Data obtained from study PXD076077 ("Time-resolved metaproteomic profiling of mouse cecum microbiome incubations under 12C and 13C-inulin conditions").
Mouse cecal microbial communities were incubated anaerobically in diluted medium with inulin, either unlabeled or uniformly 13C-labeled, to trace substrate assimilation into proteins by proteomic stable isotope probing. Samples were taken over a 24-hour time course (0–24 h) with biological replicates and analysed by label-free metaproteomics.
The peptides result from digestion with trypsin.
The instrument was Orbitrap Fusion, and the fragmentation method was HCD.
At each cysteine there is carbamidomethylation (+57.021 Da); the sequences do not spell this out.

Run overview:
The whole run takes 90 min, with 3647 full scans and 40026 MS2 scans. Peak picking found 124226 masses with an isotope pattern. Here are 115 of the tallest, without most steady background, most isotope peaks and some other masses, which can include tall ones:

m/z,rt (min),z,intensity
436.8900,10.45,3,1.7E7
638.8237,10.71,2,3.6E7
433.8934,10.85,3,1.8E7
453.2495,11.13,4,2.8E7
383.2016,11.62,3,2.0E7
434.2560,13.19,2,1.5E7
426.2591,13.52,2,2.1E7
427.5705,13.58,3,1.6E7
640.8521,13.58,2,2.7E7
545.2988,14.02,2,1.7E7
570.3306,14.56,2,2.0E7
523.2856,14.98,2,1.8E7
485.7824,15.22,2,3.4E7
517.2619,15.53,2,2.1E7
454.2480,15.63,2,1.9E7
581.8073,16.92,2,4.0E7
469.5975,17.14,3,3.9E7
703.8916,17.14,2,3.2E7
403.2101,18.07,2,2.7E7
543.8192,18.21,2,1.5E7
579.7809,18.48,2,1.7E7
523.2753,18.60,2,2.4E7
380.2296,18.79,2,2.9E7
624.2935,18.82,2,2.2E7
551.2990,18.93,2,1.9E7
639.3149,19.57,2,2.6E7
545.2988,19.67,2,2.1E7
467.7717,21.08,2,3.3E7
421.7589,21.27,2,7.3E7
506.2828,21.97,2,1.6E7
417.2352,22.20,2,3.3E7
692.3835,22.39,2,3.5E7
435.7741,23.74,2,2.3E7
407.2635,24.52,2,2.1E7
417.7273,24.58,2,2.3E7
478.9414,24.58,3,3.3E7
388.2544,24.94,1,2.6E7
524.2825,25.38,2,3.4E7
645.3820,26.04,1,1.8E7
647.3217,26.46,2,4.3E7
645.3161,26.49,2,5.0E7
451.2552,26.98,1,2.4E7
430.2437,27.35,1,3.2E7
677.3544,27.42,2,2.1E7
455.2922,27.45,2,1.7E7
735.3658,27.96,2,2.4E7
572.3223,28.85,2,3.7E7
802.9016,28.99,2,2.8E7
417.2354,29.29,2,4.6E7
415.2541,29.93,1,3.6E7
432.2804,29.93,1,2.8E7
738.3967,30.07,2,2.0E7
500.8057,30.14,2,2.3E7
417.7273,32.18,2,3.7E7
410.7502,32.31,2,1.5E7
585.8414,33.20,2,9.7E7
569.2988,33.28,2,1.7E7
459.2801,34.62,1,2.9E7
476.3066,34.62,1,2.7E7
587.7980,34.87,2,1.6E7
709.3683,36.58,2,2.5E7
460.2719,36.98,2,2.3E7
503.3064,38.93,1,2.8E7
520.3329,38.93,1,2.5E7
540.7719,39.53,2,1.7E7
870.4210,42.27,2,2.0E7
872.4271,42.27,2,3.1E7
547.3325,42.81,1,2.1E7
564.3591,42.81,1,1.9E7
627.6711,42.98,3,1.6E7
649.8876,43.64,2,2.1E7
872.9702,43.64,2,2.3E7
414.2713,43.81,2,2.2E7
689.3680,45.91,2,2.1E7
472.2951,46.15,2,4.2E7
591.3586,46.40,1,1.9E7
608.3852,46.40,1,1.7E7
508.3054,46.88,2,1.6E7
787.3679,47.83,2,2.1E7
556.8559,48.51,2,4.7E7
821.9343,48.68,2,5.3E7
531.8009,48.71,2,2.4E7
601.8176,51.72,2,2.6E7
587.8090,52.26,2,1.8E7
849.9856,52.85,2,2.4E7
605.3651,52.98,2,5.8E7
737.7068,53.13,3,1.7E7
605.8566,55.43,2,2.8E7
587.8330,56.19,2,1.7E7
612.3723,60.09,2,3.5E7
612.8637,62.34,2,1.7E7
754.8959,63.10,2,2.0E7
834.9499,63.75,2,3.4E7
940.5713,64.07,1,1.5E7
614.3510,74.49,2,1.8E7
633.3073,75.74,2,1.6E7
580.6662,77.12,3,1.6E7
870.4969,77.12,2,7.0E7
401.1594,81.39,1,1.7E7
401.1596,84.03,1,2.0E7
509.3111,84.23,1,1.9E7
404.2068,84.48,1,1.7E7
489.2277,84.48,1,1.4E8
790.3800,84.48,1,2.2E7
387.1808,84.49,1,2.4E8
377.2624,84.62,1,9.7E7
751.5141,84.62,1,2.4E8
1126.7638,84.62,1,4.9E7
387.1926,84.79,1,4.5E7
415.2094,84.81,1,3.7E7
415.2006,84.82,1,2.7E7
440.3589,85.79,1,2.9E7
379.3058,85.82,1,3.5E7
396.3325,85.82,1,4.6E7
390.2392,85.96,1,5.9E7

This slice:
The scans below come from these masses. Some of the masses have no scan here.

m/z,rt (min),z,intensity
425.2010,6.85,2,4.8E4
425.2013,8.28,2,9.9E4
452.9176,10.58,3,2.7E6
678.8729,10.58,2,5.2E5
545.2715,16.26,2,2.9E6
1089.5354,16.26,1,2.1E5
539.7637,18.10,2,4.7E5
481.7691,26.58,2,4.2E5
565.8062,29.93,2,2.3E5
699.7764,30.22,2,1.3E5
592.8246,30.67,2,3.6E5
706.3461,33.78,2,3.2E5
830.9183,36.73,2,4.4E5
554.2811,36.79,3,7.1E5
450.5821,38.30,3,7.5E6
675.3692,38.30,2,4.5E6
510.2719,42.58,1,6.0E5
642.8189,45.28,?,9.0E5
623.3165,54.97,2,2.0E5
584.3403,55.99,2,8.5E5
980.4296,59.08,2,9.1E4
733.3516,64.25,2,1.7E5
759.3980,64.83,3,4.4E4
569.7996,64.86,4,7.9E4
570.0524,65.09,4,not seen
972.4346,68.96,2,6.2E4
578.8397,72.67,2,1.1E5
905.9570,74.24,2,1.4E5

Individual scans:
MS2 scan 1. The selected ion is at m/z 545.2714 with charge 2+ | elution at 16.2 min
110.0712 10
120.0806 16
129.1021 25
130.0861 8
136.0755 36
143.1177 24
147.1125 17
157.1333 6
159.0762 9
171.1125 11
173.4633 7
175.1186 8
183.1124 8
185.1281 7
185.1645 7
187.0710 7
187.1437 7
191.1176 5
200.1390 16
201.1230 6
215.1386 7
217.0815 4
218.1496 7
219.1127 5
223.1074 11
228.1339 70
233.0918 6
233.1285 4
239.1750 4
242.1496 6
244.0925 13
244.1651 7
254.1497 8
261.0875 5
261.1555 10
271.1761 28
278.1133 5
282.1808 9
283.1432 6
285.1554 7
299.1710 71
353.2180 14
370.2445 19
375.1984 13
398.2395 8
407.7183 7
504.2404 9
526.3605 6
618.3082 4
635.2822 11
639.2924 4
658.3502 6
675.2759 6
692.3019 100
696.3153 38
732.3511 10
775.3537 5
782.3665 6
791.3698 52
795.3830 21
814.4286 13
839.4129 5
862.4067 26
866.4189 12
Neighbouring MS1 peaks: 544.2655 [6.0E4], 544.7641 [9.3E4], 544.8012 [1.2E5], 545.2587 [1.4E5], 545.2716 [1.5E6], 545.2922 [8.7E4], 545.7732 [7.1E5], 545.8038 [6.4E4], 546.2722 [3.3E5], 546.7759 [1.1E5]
What each peak is: [(147.1125, "y1"), (261.1555, "y2"), (375.1984, "y3"), (504.2404, "y4"), (635.2822, "y5"), (692.3019, "y6"), (791.3698, "y7"), (862.4067, "y8"), (228.1339, "b3"), (299.1710, "b4"), (398.2395, "b5"), (129.1021, "y1-H2O"), (130.0861, "y1-NH3"), (675.2759, "y6-NH3"), (200.1390, "a3"), (271.1761, "a4"), (370.2445, "a5"), (143.1177, "internal GL-CO"), (157.1333, "internal LA-CO"), (171.1125, "internal GL"), (185.1281, "internal LA"), (242.1496, "internal GLA"), (244.0925, "internal EN"), (261.0875, "internal ME")]
Top hit: GGLAVGMENNK
Conf.: 99%

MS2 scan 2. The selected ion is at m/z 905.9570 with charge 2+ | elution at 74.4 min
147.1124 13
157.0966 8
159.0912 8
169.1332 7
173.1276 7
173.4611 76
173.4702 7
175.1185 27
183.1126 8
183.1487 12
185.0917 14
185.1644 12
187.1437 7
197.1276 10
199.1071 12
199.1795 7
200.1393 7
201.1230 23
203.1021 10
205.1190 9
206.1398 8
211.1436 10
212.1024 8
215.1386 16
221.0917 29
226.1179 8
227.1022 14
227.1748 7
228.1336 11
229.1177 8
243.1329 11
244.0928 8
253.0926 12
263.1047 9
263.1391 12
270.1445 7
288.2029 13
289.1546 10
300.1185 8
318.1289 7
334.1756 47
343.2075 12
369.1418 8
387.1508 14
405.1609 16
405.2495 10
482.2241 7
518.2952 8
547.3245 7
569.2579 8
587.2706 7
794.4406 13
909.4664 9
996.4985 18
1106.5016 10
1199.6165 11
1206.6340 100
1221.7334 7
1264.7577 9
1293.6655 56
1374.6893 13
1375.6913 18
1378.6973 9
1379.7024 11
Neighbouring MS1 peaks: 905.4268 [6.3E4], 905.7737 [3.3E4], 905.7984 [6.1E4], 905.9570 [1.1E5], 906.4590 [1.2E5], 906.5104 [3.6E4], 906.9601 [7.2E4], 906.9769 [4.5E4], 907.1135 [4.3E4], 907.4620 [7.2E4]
What each peak is: [(175.1185, "y1"), (288.2029, "y2"), (518.2952, "y4"), (794.4406, "y6"), (909.4664, "y7"), (996.4985, "y8"), (1206.6340, "y10"), (1293.6655, "y11"), (203.1021, "b2"), (318.1289, "b3"), (405.1609, "b4"), (185.0917, "b2-H2O"), (300.1185, "b3-H2O"), (387.1508, "b4-H2O"), (587.2706, "b6-H2O")]
Top hit: TTDSLSPLSDYITELR
Conf.: 99%

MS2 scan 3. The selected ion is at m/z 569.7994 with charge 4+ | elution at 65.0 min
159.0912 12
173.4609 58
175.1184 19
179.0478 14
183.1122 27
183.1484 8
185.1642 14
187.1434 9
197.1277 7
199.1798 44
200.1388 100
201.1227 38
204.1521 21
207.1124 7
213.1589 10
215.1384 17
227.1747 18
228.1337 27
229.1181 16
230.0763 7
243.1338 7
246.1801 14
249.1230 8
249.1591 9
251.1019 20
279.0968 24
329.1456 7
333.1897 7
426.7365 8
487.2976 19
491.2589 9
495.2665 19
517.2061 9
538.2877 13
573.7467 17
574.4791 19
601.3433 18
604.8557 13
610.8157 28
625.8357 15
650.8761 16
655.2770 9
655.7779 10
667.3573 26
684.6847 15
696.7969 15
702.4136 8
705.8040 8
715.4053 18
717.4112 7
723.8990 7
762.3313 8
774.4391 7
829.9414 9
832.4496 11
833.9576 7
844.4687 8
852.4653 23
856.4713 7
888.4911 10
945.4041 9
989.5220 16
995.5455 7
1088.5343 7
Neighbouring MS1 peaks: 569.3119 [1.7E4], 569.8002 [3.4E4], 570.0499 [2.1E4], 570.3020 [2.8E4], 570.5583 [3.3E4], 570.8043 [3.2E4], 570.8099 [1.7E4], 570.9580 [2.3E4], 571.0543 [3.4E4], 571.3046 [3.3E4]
What each peak is: [(175.1184, "y1"), (487.2976, "y4"), (715.4053, "y6"), (852.4653, "y7"), (426.7365, "y7²⁺"), (989.5220, "y8"), (495.2665, "y8²⁺"), (601.3433, "y10²⁺"), (650.8761, "y11²⁺"), (228.1337, "b2"), (200.1388, "a2")]
Top hit: NLYDIDNQVLVHHIDQALR
Conf.: 90%

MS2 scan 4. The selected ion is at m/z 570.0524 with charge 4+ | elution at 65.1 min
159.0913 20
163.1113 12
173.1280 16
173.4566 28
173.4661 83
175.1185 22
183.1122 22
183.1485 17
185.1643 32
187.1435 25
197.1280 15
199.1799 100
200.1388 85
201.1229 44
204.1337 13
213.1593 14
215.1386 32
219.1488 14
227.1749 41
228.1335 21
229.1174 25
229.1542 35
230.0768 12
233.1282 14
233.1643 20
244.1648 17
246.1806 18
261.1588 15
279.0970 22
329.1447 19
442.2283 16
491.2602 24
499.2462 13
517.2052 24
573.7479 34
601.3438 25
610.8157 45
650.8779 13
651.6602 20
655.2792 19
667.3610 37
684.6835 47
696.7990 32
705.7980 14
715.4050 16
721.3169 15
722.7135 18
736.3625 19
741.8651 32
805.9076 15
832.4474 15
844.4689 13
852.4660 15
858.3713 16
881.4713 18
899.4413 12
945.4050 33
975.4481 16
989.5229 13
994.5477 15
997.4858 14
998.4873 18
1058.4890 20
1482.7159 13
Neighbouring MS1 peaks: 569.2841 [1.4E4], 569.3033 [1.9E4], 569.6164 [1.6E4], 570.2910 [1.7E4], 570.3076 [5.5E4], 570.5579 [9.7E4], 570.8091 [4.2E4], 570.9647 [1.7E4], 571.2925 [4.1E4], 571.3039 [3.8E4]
What each peak is: [(175.1185, "y1"), (715.4050, "y6"), (852.4660, "y7"), (989.5229, "y8"), (601.3438, "y10²⁺"), (650.8779, "y11²⁺"), (228.1335, "b2"), (200.1388, "a2")]
Top hit: NLYDIDNQVLVHHIDQALR picked at isotope +1
Conf.: 90%

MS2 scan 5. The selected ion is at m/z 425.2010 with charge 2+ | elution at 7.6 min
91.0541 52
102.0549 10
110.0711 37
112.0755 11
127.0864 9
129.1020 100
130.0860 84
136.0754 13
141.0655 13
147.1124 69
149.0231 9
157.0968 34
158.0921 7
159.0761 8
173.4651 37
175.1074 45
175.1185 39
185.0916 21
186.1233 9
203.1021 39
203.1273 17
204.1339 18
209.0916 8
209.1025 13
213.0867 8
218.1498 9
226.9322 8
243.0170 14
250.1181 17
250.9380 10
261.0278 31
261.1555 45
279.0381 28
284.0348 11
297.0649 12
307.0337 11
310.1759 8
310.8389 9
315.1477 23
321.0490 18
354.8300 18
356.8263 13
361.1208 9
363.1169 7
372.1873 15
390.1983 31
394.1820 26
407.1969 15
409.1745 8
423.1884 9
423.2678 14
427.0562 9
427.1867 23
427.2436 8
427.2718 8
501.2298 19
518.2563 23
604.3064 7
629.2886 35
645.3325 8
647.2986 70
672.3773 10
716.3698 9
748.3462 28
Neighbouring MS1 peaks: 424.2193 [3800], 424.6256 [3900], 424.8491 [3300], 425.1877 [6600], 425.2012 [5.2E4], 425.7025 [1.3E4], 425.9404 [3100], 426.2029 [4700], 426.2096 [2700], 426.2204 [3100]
What each peak is: [(147.1124, "y1"), (204.1339, "y2"), (261.1555, "y3"), (390.1983, "y4"), (518.2563, "y5"), (647.2986, "y6"), (748.3462, "y7"), (203.1021, "b2"), (129.1020, "y1-H2O"), (130.0860, "y1-NH3"), (186.1233, "y2-H2O"), (372.1873, "y4-H2O"), (501.2298, "y5-NH3"), (629.2886, "y6-H2O"), (315.1477, "y6-H2O²⁺"), (185.0916, "b2-H2O"), (175.1074, "a2"), (102.0549, "imm E")]
Top hit: TTEQEGGK
Conf.: 99%

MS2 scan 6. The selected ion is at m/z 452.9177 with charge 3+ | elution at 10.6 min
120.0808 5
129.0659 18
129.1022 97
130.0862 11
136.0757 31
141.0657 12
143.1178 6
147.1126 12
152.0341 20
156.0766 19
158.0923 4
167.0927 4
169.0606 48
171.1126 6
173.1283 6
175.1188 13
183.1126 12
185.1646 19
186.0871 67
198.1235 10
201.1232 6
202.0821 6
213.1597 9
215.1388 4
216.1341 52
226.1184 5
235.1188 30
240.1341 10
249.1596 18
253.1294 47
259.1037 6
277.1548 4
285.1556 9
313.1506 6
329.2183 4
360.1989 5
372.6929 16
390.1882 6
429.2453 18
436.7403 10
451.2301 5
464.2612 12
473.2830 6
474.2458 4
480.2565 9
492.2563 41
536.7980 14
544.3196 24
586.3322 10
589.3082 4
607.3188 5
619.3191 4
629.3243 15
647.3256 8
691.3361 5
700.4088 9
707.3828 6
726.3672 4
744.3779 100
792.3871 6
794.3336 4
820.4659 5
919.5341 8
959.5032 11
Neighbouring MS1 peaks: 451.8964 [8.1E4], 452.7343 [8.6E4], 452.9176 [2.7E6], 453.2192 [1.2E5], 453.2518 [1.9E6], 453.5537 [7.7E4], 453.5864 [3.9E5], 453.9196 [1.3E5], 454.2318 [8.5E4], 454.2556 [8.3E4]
What each peak is: [(156.0766, "y1"), (253.1294, "y2"), (390.1882, "y3"), (647.3256, "y6"), (744.3779, "y7"), (372.6929, "y7²⁺"), (436.7403, "y8²⁺"), (959.5032, "y9"), (480.2565, "y9²⁺"), (536.7980, "y10²⁺"), (586.3322, "y11²⁺"), (186.0871, "b2"), (285.1556, "b3"), (235.1188, "y2-H2O"), (726.3672, "y7-H2O"), (169.0606, "b2-NH3"), (158.0923, "a2"), (329.2183, "internal LSK"), (492.2563, "internal PGSIH"), (589.3082, "internal PGSIHP")]
Top hit: GQVLSKPGSIHPH
Conf.: 99%

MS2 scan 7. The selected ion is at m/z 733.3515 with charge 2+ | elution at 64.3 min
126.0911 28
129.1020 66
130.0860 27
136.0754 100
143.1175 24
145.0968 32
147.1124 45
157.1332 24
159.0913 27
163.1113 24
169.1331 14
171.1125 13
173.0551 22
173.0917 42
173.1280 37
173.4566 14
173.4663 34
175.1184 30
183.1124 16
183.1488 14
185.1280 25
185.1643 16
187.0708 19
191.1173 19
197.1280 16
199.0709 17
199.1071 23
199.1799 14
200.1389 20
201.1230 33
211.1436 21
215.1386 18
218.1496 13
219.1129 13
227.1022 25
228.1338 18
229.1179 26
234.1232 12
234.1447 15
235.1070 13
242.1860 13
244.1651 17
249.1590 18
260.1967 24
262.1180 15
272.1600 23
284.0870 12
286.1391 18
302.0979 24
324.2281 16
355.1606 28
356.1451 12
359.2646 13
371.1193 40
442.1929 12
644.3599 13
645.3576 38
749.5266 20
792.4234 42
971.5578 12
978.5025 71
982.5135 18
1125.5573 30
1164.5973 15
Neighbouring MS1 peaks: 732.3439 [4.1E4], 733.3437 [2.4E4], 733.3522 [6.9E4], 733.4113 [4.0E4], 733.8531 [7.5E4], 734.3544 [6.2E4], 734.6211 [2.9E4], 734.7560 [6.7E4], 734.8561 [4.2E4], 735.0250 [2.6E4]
What each peak is: [(147.1124, "y1"), (260.1967, "y2"), (359.2646, "y3"), (645.3576, "y6"), (792.4234, "y7"), (978.5025, "y8"), (1164.5973, "y10"), (173.0551, "b2"), (302.0979, "b3"), (129.1020, "y1-H2O"), (130.0860, "y1-NH3"), (242.1860, "y2-H2O"), (284.0870, "b3-H2O"), (371.1193, "b4-H2O"), (159.0913, "imm W")]
Top hit: DGESVWFGNDVLK
Conf.: 99%

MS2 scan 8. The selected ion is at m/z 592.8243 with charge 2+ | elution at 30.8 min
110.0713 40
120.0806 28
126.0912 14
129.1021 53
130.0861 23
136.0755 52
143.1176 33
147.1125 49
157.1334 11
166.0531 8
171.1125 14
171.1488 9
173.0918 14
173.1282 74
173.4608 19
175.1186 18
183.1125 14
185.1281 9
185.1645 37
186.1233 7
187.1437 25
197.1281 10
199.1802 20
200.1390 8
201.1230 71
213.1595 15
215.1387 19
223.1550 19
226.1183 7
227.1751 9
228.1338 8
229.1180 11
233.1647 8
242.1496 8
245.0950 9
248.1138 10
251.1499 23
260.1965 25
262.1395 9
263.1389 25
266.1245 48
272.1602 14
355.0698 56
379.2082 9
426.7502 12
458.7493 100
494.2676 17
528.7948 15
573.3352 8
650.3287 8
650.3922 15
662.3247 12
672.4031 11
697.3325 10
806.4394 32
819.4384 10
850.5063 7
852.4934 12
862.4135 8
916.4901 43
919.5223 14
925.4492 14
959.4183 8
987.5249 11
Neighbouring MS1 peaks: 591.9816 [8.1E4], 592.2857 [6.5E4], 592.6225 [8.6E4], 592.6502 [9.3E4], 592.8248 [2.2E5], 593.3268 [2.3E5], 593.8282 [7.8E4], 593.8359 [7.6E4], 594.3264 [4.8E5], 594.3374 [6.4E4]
What each peak is: [(147.1125, "y1"), (260.1965, "y2"), (806.4394, "y7"), (919.5223, "y8"), (528.7948, "y9²⁺"), (266.1245, "b3"), (379.2082, "b4"), (925.4492, "b9"), (129.1021, "y1-H2O"), (130.0861, "y1-NH3"), (248.1138, "b3-H2O"), (110.0713, "imm H"), (120.0806, "imm F")]
Top hit: GAHIGNFVEIK
Conf.: 99%

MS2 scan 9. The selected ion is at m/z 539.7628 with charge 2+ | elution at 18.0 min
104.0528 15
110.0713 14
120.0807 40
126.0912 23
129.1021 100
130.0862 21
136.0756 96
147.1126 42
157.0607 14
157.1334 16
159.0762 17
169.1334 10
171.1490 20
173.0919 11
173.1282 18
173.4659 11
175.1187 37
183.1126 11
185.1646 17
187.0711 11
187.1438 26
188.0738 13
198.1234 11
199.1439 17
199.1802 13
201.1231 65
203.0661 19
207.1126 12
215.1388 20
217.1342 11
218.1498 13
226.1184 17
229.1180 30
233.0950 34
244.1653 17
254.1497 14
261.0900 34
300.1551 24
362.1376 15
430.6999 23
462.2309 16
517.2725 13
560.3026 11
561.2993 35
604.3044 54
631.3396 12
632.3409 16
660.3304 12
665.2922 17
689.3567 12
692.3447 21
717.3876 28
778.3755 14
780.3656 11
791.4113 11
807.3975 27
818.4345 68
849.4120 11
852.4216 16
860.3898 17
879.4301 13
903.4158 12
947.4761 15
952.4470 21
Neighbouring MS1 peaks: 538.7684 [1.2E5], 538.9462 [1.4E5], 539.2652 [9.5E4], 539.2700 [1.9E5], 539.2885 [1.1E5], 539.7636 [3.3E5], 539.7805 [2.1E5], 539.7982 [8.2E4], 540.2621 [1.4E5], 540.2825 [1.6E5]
What each peak is: [(147.1126, "y1"), (665.2922, "y6"), (778.3755, "y7"), (849.4120, "y8"), (229.1180, "b2"), (300.1551, "b3"), (129.1021, "y1-H2O"), (130.0862, "y1-NH3"), (201.1231, "a2"), (104.0528, "imm M")]
Top hit: DLAIEAGM(ox)NK picked at isotope +1
Conf.: 35%

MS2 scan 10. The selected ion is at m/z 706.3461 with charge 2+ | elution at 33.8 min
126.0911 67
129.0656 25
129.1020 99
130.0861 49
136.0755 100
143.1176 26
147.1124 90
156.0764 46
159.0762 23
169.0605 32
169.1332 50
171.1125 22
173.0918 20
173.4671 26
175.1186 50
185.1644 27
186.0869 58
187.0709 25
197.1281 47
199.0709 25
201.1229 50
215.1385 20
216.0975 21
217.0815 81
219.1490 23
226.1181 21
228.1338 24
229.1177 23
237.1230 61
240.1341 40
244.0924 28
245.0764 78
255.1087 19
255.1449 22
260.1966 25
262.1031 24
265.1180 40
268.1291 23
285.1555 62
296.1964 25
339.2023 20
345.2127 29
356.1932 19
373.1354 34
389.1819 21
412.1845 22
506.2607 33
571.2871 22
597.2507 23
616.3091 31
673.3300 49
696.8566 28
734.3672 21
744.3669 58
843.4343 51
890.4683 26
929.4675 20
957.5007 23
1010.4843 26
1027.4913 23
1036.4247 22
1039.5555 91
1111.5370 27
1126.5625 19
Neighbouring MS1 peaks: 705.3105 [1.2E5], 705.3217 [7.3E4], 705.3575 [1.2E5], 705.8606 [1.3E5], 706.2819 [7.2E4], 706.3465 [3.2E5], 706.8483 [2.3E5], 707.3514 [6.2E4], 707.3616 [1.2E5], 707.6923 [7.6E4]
What each peak is: [(156.0764, "y1"), (255.1449, "y2"), (356.1932, "y3"), (616.3091, "y5"), (673.3300, "y6"), (744.3669, "y7"), (843.4343, "y8"), (1039.5555, "y10"), (245.0764, "b2"), (373.1354, "b3"), (217.0815, "a2"), (226.1181, "internal AGP"), (228.1338, "internal VAG"), (296.1964, "internal PVV"), (389.1819, "internal AGPY"), (136.0755, "imm Y")]
Top hit: DEQPVVAGPYTVH
Conf.: 99%

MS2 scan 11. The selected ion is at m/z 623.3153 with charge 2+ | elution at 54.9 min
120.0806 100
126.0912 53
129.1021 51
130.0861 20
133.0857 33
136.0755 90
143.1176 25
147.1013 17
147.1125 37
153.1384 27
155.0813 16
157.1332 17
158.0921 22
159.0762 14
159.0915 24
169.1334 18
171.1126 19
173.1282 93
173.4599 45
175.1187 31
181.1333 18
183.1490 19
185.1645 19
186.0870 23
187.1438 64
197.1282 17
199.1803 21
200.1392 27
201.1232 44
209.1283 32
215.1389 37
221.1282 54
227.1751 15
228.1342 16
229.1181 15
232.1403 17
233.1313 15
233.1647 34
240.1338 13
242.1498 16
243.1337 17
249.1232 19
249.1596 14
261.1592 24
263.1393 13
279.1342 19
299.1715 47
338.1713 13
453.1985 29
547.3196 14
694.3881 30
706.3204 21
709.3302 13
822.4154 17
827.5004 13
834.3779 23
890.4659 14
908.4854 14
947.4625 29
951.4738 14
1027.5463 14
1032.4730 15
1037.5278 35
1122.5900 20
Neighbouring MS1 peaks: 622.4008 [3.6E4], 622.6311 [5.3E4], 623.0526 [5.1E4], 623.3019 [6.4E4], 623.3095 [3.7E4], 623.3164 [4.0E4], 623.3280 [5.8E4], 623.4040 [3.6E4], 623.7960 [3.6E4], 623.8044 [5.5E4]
What each peak is: [(175.1187, "y1"), (232.1403, "y2"), (706.3204, "y6"), (834.3779, "y7"), (947.4625, "y8"), (186.0870, "b2"), (299.1715, "b3"), (158.0921, "a2")]
Top hit: NALLQIMDDGR
Conf.: 80%

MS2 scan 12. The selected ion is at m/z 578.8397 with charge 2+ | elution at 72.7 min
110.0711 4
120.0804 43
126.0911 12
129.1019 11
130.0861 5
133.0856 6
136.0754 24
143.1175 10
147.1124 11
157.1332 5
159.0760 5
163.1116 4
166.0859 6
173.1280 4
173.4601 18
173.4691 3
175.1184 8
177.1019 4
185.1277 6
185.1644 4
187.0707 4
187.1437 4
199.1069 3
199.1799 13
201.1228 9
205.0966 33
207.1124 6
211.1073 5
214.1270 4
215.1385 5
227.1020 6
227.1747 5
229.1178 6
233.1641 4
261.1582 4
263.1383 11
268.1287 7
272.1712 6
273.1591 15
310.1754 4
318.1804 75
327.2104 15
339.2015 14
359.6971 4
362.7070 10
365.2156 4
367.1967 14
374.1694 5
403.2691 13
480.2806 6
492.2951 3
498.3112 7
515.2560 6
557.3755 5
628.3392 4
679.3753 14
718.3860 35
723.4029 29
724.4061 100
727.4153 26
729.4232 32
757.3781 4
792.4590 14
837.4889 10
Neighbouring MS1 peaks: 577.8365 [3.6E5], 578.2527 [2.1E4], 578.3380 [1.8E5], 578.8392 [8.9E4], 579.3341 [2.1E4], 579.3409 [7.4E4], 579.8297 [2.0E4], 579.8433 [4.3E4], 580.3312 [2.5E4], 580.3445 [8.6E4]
What each peak is: none
Top hit: no confident match

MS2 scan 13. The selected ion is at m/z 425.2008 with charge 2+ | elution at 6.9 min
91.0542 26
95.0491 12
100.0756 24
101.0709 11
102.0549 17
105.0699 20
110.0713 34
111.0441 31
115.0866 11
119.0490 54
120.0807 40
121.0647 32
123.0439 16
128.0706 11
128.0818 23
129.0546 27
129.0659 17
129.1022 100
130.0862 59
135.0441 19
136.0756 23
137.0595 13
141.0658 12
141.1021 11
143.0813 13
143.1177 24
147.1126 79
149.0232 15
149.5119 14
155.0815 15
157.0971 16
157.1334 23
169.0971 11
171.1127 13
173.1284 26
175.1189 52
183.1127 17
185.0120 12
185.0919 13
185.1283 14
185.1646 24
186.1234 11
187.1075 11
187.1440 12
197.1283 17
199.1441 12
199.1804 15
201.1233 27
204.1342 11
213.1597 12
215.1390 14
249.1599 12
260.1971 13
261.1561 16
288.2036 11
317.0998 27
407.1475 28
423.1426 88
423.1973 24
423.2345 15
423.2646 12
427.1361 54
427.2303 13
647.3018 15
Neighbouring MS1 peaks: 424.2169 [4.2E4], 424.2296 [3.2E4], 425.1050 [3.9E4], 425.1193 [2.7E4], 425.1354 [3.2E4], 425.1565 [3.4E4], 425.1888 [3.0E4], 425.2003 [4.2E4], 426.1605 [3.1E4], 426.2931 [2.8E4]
Same precursor as scan 5. The peaks in common include scan 5's y1, y2, y3 and y6.
What each peak is: [(147.1126, "y1"), (204.1342, "y2"), (261.1561, "y3"), (647.3018, "y6"), (129.1022, "y1-H2O"), (130.0862, "y1-NH3"), (186.1234, "y2-H2O"), (187.1075, "y2-NH3"), (185.0919, "b2-H2O"), (101.0709, "imm Q"), (102.0549, "imm E")]
Top hit: TTEQEGGK
Conf.: 90%

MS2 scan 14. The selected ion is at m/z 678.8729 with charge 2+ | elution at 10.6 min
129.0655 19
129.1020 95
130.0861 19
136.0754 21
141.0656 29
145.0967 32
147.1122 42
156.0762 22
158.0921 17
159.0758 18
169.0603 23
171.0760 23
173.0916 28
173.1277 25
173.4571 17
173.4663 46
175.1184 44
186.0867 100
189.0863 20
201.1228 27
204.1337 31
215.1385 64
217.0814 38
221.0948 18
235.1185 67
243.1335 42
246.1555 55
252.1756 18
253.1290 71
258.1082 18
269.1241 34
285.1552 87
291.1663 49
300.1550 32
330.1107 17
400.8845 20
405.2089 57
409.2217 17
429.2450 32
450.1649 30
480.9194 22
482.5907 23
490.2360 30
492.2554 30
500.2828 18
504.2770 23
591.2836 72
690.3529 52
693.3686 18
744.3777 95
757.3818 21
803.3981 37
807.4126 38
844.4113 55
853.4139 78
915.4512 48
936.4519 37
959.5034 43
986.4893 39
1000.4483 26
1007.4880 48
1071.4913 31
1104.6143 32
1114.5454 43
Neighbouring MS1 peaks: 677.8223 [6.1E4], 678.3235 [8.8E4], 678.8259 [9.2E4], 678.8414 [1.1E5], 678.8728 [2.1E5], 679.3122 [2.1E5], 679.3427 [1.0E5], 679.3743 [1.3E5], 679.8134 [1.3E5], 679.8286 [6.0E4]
The same neutral mass as scan 6, in a different charge state and at about the same time. Shared peaks include scan 6's b2, b3, y1, y2, y7 and y9.
What each peak is: [(156.0762, "y1"), (253.1290, "y2"), (744.3777, "y7"), (959.5034, "y9"), (186.0867, "b2"), (285.1552, "b3"), (1104.6143, "b11"), (235.1185, "y2-H2O"), (169.0603, "b2-NH3"), (158.0921, "a2"), (492.2554, "internal PGSIH")]
Top hit: GQVLSKPGSIHPH
Conf.: 99%

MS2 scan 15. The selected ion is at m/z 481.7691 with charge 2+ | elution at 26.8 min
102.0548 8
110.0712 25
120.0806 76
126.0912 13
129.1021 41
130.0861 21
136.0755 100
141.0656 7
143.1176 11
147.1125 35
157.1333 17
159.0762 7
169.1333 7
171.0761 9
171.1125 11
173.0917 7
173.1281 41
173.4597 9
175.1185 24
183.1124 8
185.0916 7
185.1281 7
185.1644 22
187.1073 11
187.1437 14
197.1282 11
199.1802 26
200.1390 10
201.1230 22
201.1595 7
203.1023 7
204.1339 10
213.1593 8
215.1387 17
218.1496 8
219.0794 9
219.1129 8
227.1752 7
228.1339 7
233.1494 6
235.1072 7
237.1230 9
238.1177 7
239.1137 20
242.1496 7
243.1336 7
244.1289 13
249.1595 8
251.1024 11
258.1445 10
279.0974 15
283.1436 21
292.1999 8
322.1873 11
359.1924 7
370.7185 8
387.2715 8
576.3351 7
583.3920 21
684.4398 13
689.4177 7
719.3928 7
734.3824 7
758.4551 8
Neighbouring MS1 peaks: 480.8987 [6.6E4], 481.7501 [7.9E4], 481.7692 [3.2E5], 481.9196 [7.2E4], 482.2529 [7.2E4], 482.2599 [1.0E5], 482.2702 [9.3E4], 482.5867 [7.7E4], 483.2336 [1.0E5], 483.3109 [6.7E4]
What each peak is: [(175.1185, "y1"), (387.2715, "y3"), (583.3920, "y5"), (292.1999, "y5²⁺"), (684.4398, "y6"), (279.0974, "b2"), (251.1024, "a2"), (136.0755, "imm Y")]
Top hit: YDTPVIVR
Conf.: 95%

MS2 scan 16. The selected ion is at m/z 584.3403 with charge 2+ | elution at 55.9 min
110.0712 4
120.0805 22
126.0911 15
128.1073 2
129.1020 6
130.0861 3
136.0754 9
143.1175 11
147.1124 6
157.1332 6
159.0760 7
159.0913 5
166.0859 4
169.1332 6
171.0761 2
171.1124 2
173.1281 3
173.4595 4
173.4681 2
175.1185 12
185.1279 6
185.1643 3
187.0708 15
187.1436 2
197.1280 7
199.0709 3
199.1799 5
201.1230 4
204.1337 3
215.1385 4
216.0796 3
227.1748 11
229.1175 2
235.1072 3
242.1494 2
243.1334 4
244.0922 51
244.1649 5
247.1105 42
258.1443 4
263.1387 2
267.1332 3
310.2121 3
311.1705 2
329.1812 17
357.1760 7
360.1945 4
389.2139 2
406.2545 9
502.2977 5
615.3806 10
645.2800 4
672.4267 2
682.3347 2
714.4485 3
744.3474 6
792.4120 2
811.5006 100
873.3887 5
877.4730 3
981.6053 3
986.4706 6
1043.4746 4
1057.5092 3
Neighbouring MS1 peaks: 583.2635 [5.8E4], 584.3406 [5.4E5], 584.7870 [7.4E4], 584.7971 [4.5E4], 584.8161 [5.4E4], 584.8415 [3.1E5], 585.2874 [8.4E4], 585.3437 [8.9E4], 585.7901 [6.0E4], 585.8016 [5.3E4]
What each peak is: [(175.1185, "y1"), (502.2977, "y4"), (615.3806, "y5"), (714.4485, "y6"), (811.5006, "y7"), (406.2545, "y7²⁺"), (981.6053, "y9"), (187.0708, "b2"), (244.0922, "b3"), (357.1760, "b4"), (159.0760, "a2"), (329.1812, "a4"), (143.1175, "internal GI-CO"), (169.1332, "internal PV-CO"), (171.1124, "internal GI"), (197.1280, "internal PV"), (201.1230, "internal ID-CO"), (229.1175, "internal ID"), (242.1494, "internal AGI"), (310.2121, "internal IPV")]
Top hit: DAGIPVIVIDR
Conf.: 95%

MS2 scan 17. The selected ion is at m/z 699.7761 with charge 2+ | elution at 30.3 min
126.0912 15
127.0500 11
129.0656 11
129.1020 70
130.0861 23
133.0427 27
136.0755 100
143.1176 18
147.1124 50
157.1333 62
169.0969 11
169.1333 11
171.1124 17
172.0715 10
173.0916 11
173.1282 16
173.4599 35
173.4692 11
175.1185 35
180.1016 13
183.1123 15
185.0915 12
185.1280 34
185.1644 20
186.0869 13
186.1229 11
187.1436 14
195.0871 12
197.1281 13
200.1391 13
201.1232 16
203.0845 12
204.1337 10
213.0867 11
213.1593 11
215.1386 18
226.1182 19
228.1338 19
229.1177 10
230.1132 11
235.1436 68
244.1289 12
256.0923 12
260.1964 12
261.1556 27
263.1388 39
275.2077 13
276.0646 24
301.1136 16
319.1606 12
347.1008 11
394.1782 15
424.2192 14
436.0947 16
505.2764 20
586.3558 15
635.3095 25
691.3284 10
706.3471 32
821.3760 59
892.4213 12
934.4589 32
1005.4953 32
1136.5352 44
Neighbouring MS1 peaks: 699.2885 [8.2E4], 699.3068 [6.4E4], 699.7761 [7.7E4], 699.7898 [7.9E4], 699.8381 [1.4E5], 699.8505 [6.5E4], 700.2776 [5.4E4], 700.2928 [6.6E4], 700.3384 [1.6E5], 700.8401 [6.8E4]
What each peak is: [(147.1124, "y1"), (261.1556, "y2"), (424.2192, "y3"), (821.3760, "y6"), (892.4213, "y7"), (276.0646, "b2"), (436.0947, "b3"), (129.1020, "y1-H2O"), (130.0861, "y1-NH3"), (244.1289, "y2-NH3"), (133.0427, "a1"), (230.1132, "internal AAS"), (347.1008, "internal DCA"), (136.0755, "imm Y")]
Top hit: CDCAASYFYNK
Conf.: 99%

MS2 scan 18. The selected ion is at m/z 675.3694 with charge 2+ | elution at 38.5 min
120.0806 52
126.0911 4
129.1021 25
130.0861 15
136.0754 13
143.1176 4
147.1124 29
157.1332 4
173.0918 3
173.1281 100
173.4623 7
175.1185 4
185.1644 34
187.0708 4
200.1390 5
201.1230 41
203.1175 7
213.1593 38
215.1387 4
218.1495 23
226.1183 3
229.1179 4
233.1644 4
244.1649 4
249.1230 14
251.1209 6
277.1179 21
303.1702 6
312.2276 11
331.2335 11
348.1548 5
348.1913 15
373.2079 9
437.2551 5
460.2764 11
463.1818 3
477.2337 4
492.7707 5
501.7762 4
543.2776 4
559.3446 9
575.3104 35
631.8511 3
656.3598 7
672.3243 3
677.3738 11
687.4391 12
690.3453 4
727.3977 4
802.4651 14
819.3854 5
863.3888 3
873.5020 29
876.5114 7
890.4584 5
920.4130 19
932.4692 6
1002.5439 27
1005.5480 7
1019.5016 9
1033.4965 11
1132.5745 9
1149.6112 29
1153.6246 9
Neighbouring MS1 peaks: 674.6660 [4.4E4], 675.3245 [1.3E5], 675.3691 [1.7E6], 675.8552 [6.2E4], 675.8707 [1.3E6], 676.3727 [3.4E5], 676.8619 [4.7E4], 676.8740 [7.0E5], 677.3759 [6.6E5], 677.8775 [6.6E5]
What each peak is: [(147.1124, "y1"), (218.1495, "y2"), (331.2335, "y3"), (460.2764, "y4"), (559.3446, "y5"), (687.4391, "y6"), (802.4651, "y7"), (873.5020, "y8"), (437.2551, "y8²⁺"), (1002.5439, "y9"), (501.7762, "y9²⁺"), (1149.6112, "y10"), (575.3104, "y10²⁺"), (631.8511, "y11²⁺"), (201.1230, "b2"), (348.1913, "b3"), (477.2337, "b4"), (890.4584, "b8"), (1019.5016, "b9"), (129.1021, "y1-H2O"), (130.0861, "y1-NH3"), (200.1390, "y2-H2O"), (492.7707, "y9-H2O²⁺"), (173.1281, "a2"), (187.0708, "internal AD"), (229.1179, "internal VE"), (249.1230, "internal FE-CO"), (277.1179, "internal FE"), (348.1548, "internal FEA"), (463.1818, "internal FEAD"), (120.0806, "imm F")]
Top hit: SLFEADKVELAK
Conf.: 99%

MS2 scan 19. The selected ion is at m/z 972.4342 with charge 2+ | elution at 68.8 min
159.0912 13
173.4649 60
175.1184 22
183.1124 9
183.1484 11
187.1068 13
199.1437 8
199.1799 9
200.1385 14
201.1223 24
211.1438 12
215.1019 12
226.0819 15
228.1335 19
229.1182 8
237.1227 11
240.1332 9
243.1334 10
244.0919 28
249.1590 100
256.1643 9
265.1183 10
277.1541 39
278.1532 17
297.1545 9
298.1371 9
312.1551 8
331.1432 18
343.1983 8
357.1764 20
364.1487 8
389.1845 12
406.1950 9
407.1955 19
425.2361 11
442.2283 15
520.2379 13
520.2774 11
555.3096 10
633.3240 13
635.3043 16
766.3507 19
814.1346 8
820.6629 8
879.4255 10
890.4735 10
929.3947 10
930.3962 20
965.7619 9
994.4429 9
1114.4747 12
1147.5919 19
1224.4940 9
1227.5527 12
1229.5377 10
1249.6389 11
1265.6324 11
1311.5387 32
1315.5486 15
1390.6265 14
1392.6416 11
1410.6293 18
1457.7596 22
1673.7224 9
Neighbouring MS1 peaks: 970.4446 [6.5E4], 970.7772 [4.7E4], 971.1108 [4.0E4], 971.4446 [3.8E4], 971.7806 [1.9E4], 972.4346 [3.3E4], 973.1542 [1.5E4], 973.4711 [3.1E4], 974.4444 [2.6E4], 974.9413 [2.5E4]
What each peak is: [(278.1532, "y2"), (407.1955, "y3"), (520.2774, "y4"), (635.3043, "y5"), (766.3507, "y6"), (879.4255, "y7"), (994.4429, "y8"), (1224.4940, "y10"), (1311.5387, "y11"), (277.1541, "b2"), (406.1950, "b3"), (520.2379, "b4"), (633.3240, "b5"), (389.1845, "y3-H2O"), (249.1590, "a2"), (357.1764, "internal IEN")]
Top hit: YIENISDDDIMDLEMK
Conf.: 99%

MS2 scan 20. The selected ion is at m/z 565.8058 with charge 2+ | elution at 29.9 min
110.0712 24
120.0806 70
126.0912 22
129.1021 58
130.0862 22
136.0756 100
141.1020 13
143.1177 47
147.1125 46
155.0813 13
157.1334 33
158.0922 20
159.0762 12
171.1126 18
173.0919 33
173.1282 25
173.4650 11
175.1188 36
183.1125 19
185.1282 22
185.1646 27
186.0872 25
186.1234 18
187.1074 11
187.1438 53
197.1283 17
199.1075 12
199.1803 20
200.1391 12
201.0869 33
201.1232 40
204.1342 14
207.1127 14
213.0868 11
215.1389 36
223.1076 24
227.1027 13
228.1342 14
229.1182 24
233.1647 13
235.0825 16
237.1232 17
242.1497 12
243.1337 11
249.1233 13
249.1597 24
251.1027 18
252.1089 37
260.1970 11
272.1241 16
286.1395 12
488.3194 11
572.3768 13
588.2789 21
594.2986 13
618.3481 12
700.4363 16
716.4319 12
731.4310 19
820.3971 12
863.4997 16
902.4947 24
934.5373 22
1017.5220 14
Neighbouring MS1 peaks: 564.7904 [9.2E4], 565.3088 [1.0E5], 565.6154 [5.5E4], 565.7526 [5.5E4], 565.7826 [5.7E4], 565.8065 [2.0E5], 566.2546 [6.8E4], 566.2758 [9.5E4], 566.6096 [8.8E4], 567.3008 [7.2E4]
What each peak is: [(147.1125, "y1"), (204.1342, "y2"), (618.3481, "y6"), (731.4310, "y7"), (186.0872, "b2"), (129.1021, "y1-H2O"), (130.0862, "y1-NH3"), (186.1234, "y2-H2O"), (187.1074, "y2-NH3"), (158.0922, "a2")]
Top hit: NADVIISDVGK
Conf.: 90%

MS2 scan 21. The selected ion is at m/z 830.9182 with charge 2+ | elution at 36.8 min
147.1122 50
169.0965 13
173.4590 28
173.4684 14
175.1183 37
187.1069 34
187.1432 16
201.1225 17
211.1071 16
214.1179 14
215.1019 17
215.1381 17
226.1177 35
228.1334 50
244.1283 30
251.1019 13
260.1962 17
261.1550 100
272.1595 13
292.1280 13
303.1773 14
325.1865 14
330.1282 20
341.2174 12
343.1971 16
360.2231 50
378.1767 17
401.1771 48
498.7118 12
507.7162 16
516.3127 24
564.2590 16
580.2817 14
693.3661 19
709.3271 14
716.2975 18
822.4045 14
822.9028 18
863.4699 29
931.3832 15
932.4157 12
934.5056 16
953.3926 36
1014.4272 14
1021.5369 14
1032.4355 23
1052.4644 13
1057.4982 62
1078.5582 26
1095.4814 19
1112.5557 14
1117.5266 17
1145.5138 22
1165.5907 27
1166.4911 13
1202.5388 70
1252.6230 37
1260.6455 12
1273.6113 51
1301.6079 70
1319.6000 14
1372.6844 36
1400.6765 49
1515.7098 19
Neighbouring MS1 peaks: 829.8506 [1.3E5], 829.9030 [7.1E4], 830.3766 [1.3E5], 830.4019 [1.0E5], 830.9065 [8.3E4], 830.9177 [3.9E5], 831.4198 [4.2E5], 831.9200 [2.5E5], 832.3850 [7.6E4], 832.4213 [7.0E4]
What each peak is: [(147.1122, "y1"), (261.1550, "y2"), (360.2231, "y3"), (516.3127, "y5"), (1260.6455, "y11"), (401.1771, "b3"), (716.2975, "b5"), (931.3832, "b7"), (1032.4355, "b8"), (1145.5138, "b9"), (1202.5388, "b10"), (1301.6079, "b11"), (1400.6765, "b12"), (244.1283, "y2-NH3"), (343.1971, "y3-NH3"), (1014.4272, "b8-H2O"), (507.7162, "b8-H2O²⁺"), (564.2590, "b9-H2O²⁺"), (1117.5266, "a9"), (1273.6113, "a11"), (1372.6844, "a12"), (822.4045, "prec-NH3²⁺"), (187.1432, "internal TL-CO"), (214.1179, "internal VN"), (215.1381, "internal TL"), (272.1595, "internal TLG"), (822.9028, "prec-NH3²⁺ 13C")]
Top hit: REDWEQSTLGVVNK
Conf.: 99%

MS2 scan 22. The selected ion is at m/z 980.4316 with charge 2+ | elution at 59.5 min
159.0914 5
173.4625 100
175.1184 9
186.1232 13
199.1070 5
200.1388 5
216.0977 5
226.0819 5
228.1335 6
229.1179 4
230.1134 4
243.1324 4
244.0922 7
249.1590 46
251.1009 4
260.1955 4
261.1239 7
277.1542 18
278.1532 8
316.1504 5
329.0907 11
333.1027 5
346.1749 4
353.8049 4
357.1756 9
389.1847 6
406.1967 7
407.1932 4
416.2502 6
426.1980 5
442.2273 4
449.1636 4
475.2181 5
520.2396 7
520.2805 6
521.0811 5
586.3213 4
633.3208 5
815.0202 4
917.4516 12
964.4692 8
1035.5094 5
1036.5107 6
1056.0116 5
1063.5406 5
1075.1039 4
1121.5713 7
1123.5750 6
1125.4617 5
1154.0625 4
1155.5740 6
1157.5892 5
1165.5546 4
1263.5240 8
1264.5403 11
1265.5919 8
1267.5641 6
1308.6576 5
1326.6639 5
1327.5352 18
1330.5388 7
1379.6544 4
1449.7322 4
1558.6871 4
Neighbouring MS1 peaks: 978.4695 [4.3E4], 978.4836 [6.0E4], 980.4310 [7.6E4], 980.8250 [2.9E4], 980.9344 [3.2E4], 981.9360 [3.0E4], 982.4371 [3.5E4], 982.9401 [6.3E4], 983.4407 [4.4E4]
Relative to scan 19, this peptide measures about 15.99 Da heavier. Recurring here: scan 19's b2, b3, b4, b5, y2, y3 and y4. Shifted by that mass: scan 19's y11 to 1327.5352.
What each peak is: [(278.1532, "y2"), (407.1932, "y3"), (520.2805, "y4"), (1327.5352, "y11"), (277.1542, "b2"), (406.1967, "b3"), (520.2396, "b4"), (633.3208, "b5"), (261.1239, "y2-NH3"), (389.1847, "y3-H2O"), (249.1590, "a2"), (316.1504, "internal ISD"), (357.1756, "internal IEN")]
Top hit: YIENISDDDIM(ox)DLEMK
Conf.: 99%

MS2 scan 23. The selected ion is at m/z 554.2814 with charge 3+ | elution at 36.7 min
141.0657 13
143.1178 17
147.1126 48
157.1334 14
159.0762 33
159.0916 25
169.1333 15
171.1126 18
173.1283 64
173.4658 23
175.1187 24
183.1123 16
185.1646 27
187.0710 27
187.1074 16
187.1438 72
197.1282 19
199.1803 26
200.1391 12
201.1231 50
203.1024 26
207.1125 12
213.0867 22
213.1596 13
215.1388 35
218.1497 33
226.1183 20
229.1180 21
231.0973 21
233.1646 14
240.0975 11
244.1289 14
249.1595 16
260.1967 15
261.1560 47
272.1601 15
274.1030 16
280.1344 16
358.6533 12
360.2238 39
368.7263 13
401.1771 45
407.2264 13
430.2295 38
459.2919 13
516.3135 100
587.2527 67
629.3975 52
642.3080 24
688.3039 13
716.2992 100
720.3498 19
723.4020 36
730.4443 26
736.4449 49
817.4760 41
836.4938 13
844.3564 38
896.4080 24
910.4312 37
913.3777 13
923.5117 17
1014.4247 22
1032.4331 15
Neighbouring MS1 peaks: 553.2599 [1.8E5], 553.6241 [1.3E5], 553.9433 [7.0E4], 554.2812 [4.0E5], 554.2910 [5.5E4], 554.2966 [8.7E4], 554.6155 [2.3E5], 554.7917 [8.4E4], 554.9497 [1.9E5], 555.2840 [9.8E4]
Same neutral mass as scan 21, at another charge and at about the same time. Recurring here: scan 21's b3, b5, b8, y1, y2, y3 and y5.
What each peak is: [(147.1126, "y1"), (261.1560, "y2"), (360.2238, "y3"), (459.2919, "y4"), (516.3135, "y5"), (629.3975, "y6"), (730.4443, "y7"), (817.4760, "y8"), (401.1771, "b3"), (587.2527, "b4"), (716.2992, "b5"), (358.6533, "b5²⁺"), (844.3564, "b6"), (1032.4331, "b8"), (244.1289, "y2-NH3"), (913.3777, "b7-H2O"), (1014.4247, "b8-H2O"), (642.3080, "b11-H2O²⁺"), (688.3039, "a5"), (143.1178, "internal LG-CO"), (171.1126, "internal LG"), (187.1438, "internal TL-CO"), (197.1282, "internal TL-H2O"), (215.1388, "internal TL"), (272.1601, "internal TLG"), (430.2295, "internal QSTL"), (159.0916, "imm W")]
Top hit: REDWEQSTLGVVNK
Conf.: 99%

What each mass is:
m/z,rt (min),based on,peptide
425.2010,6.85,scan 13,TTEQEGGK
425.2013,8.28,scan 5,TTEQEGGK
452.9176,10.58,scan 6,GQVLSKPGSIHPH
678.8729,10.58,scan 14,GQVLSKPGSIHPH
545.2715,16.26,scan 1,GGLAVGMENNK
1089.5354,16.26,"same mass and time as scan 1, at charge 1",GGLAVGMENNK
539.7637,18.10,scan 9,DLAIEAGM(ox)NK picked at isotope +1 (only a guess)
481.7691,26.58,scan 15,YDTPVIVR
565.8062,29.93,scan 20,NADVIISDVGK
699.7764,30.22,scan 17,CDCAASYFYNK
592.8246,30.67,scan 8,GAHIGNFVEIK
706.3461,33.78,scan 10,DEQPVVAGPYTVH
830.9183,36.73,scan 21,REDWEQSTLGVVNK
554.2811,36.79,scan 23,REDWEQSTLGVVNK
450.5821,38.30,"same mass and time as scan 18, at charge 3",SLFEADKVELAK
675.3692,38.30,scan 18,SLFEADKVELAK
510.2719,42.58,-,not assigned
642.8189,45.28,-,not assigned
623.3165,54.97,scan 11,NALLQIMDDGR (uncertain)
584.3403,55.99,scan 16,DAGIPVIVIDR
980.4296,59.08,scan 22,YIENISDDDIM(ox)DLEMK
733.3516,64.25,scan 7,DGESVWFGNDVLK
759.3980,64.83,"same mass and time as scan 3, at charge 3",NLYDIDNQVLVHHIDQALR
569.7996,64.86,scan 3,NLYDIDNQVLVHHIDQALR
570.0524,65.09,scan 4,NLYDIDNQVLVHHIDQALR picked at isotope +1
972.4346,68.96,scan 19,YIENISDDDIMDLEMK
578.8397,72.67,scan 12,not assigned
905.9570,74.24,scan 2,TTDSLSPLSDYITELR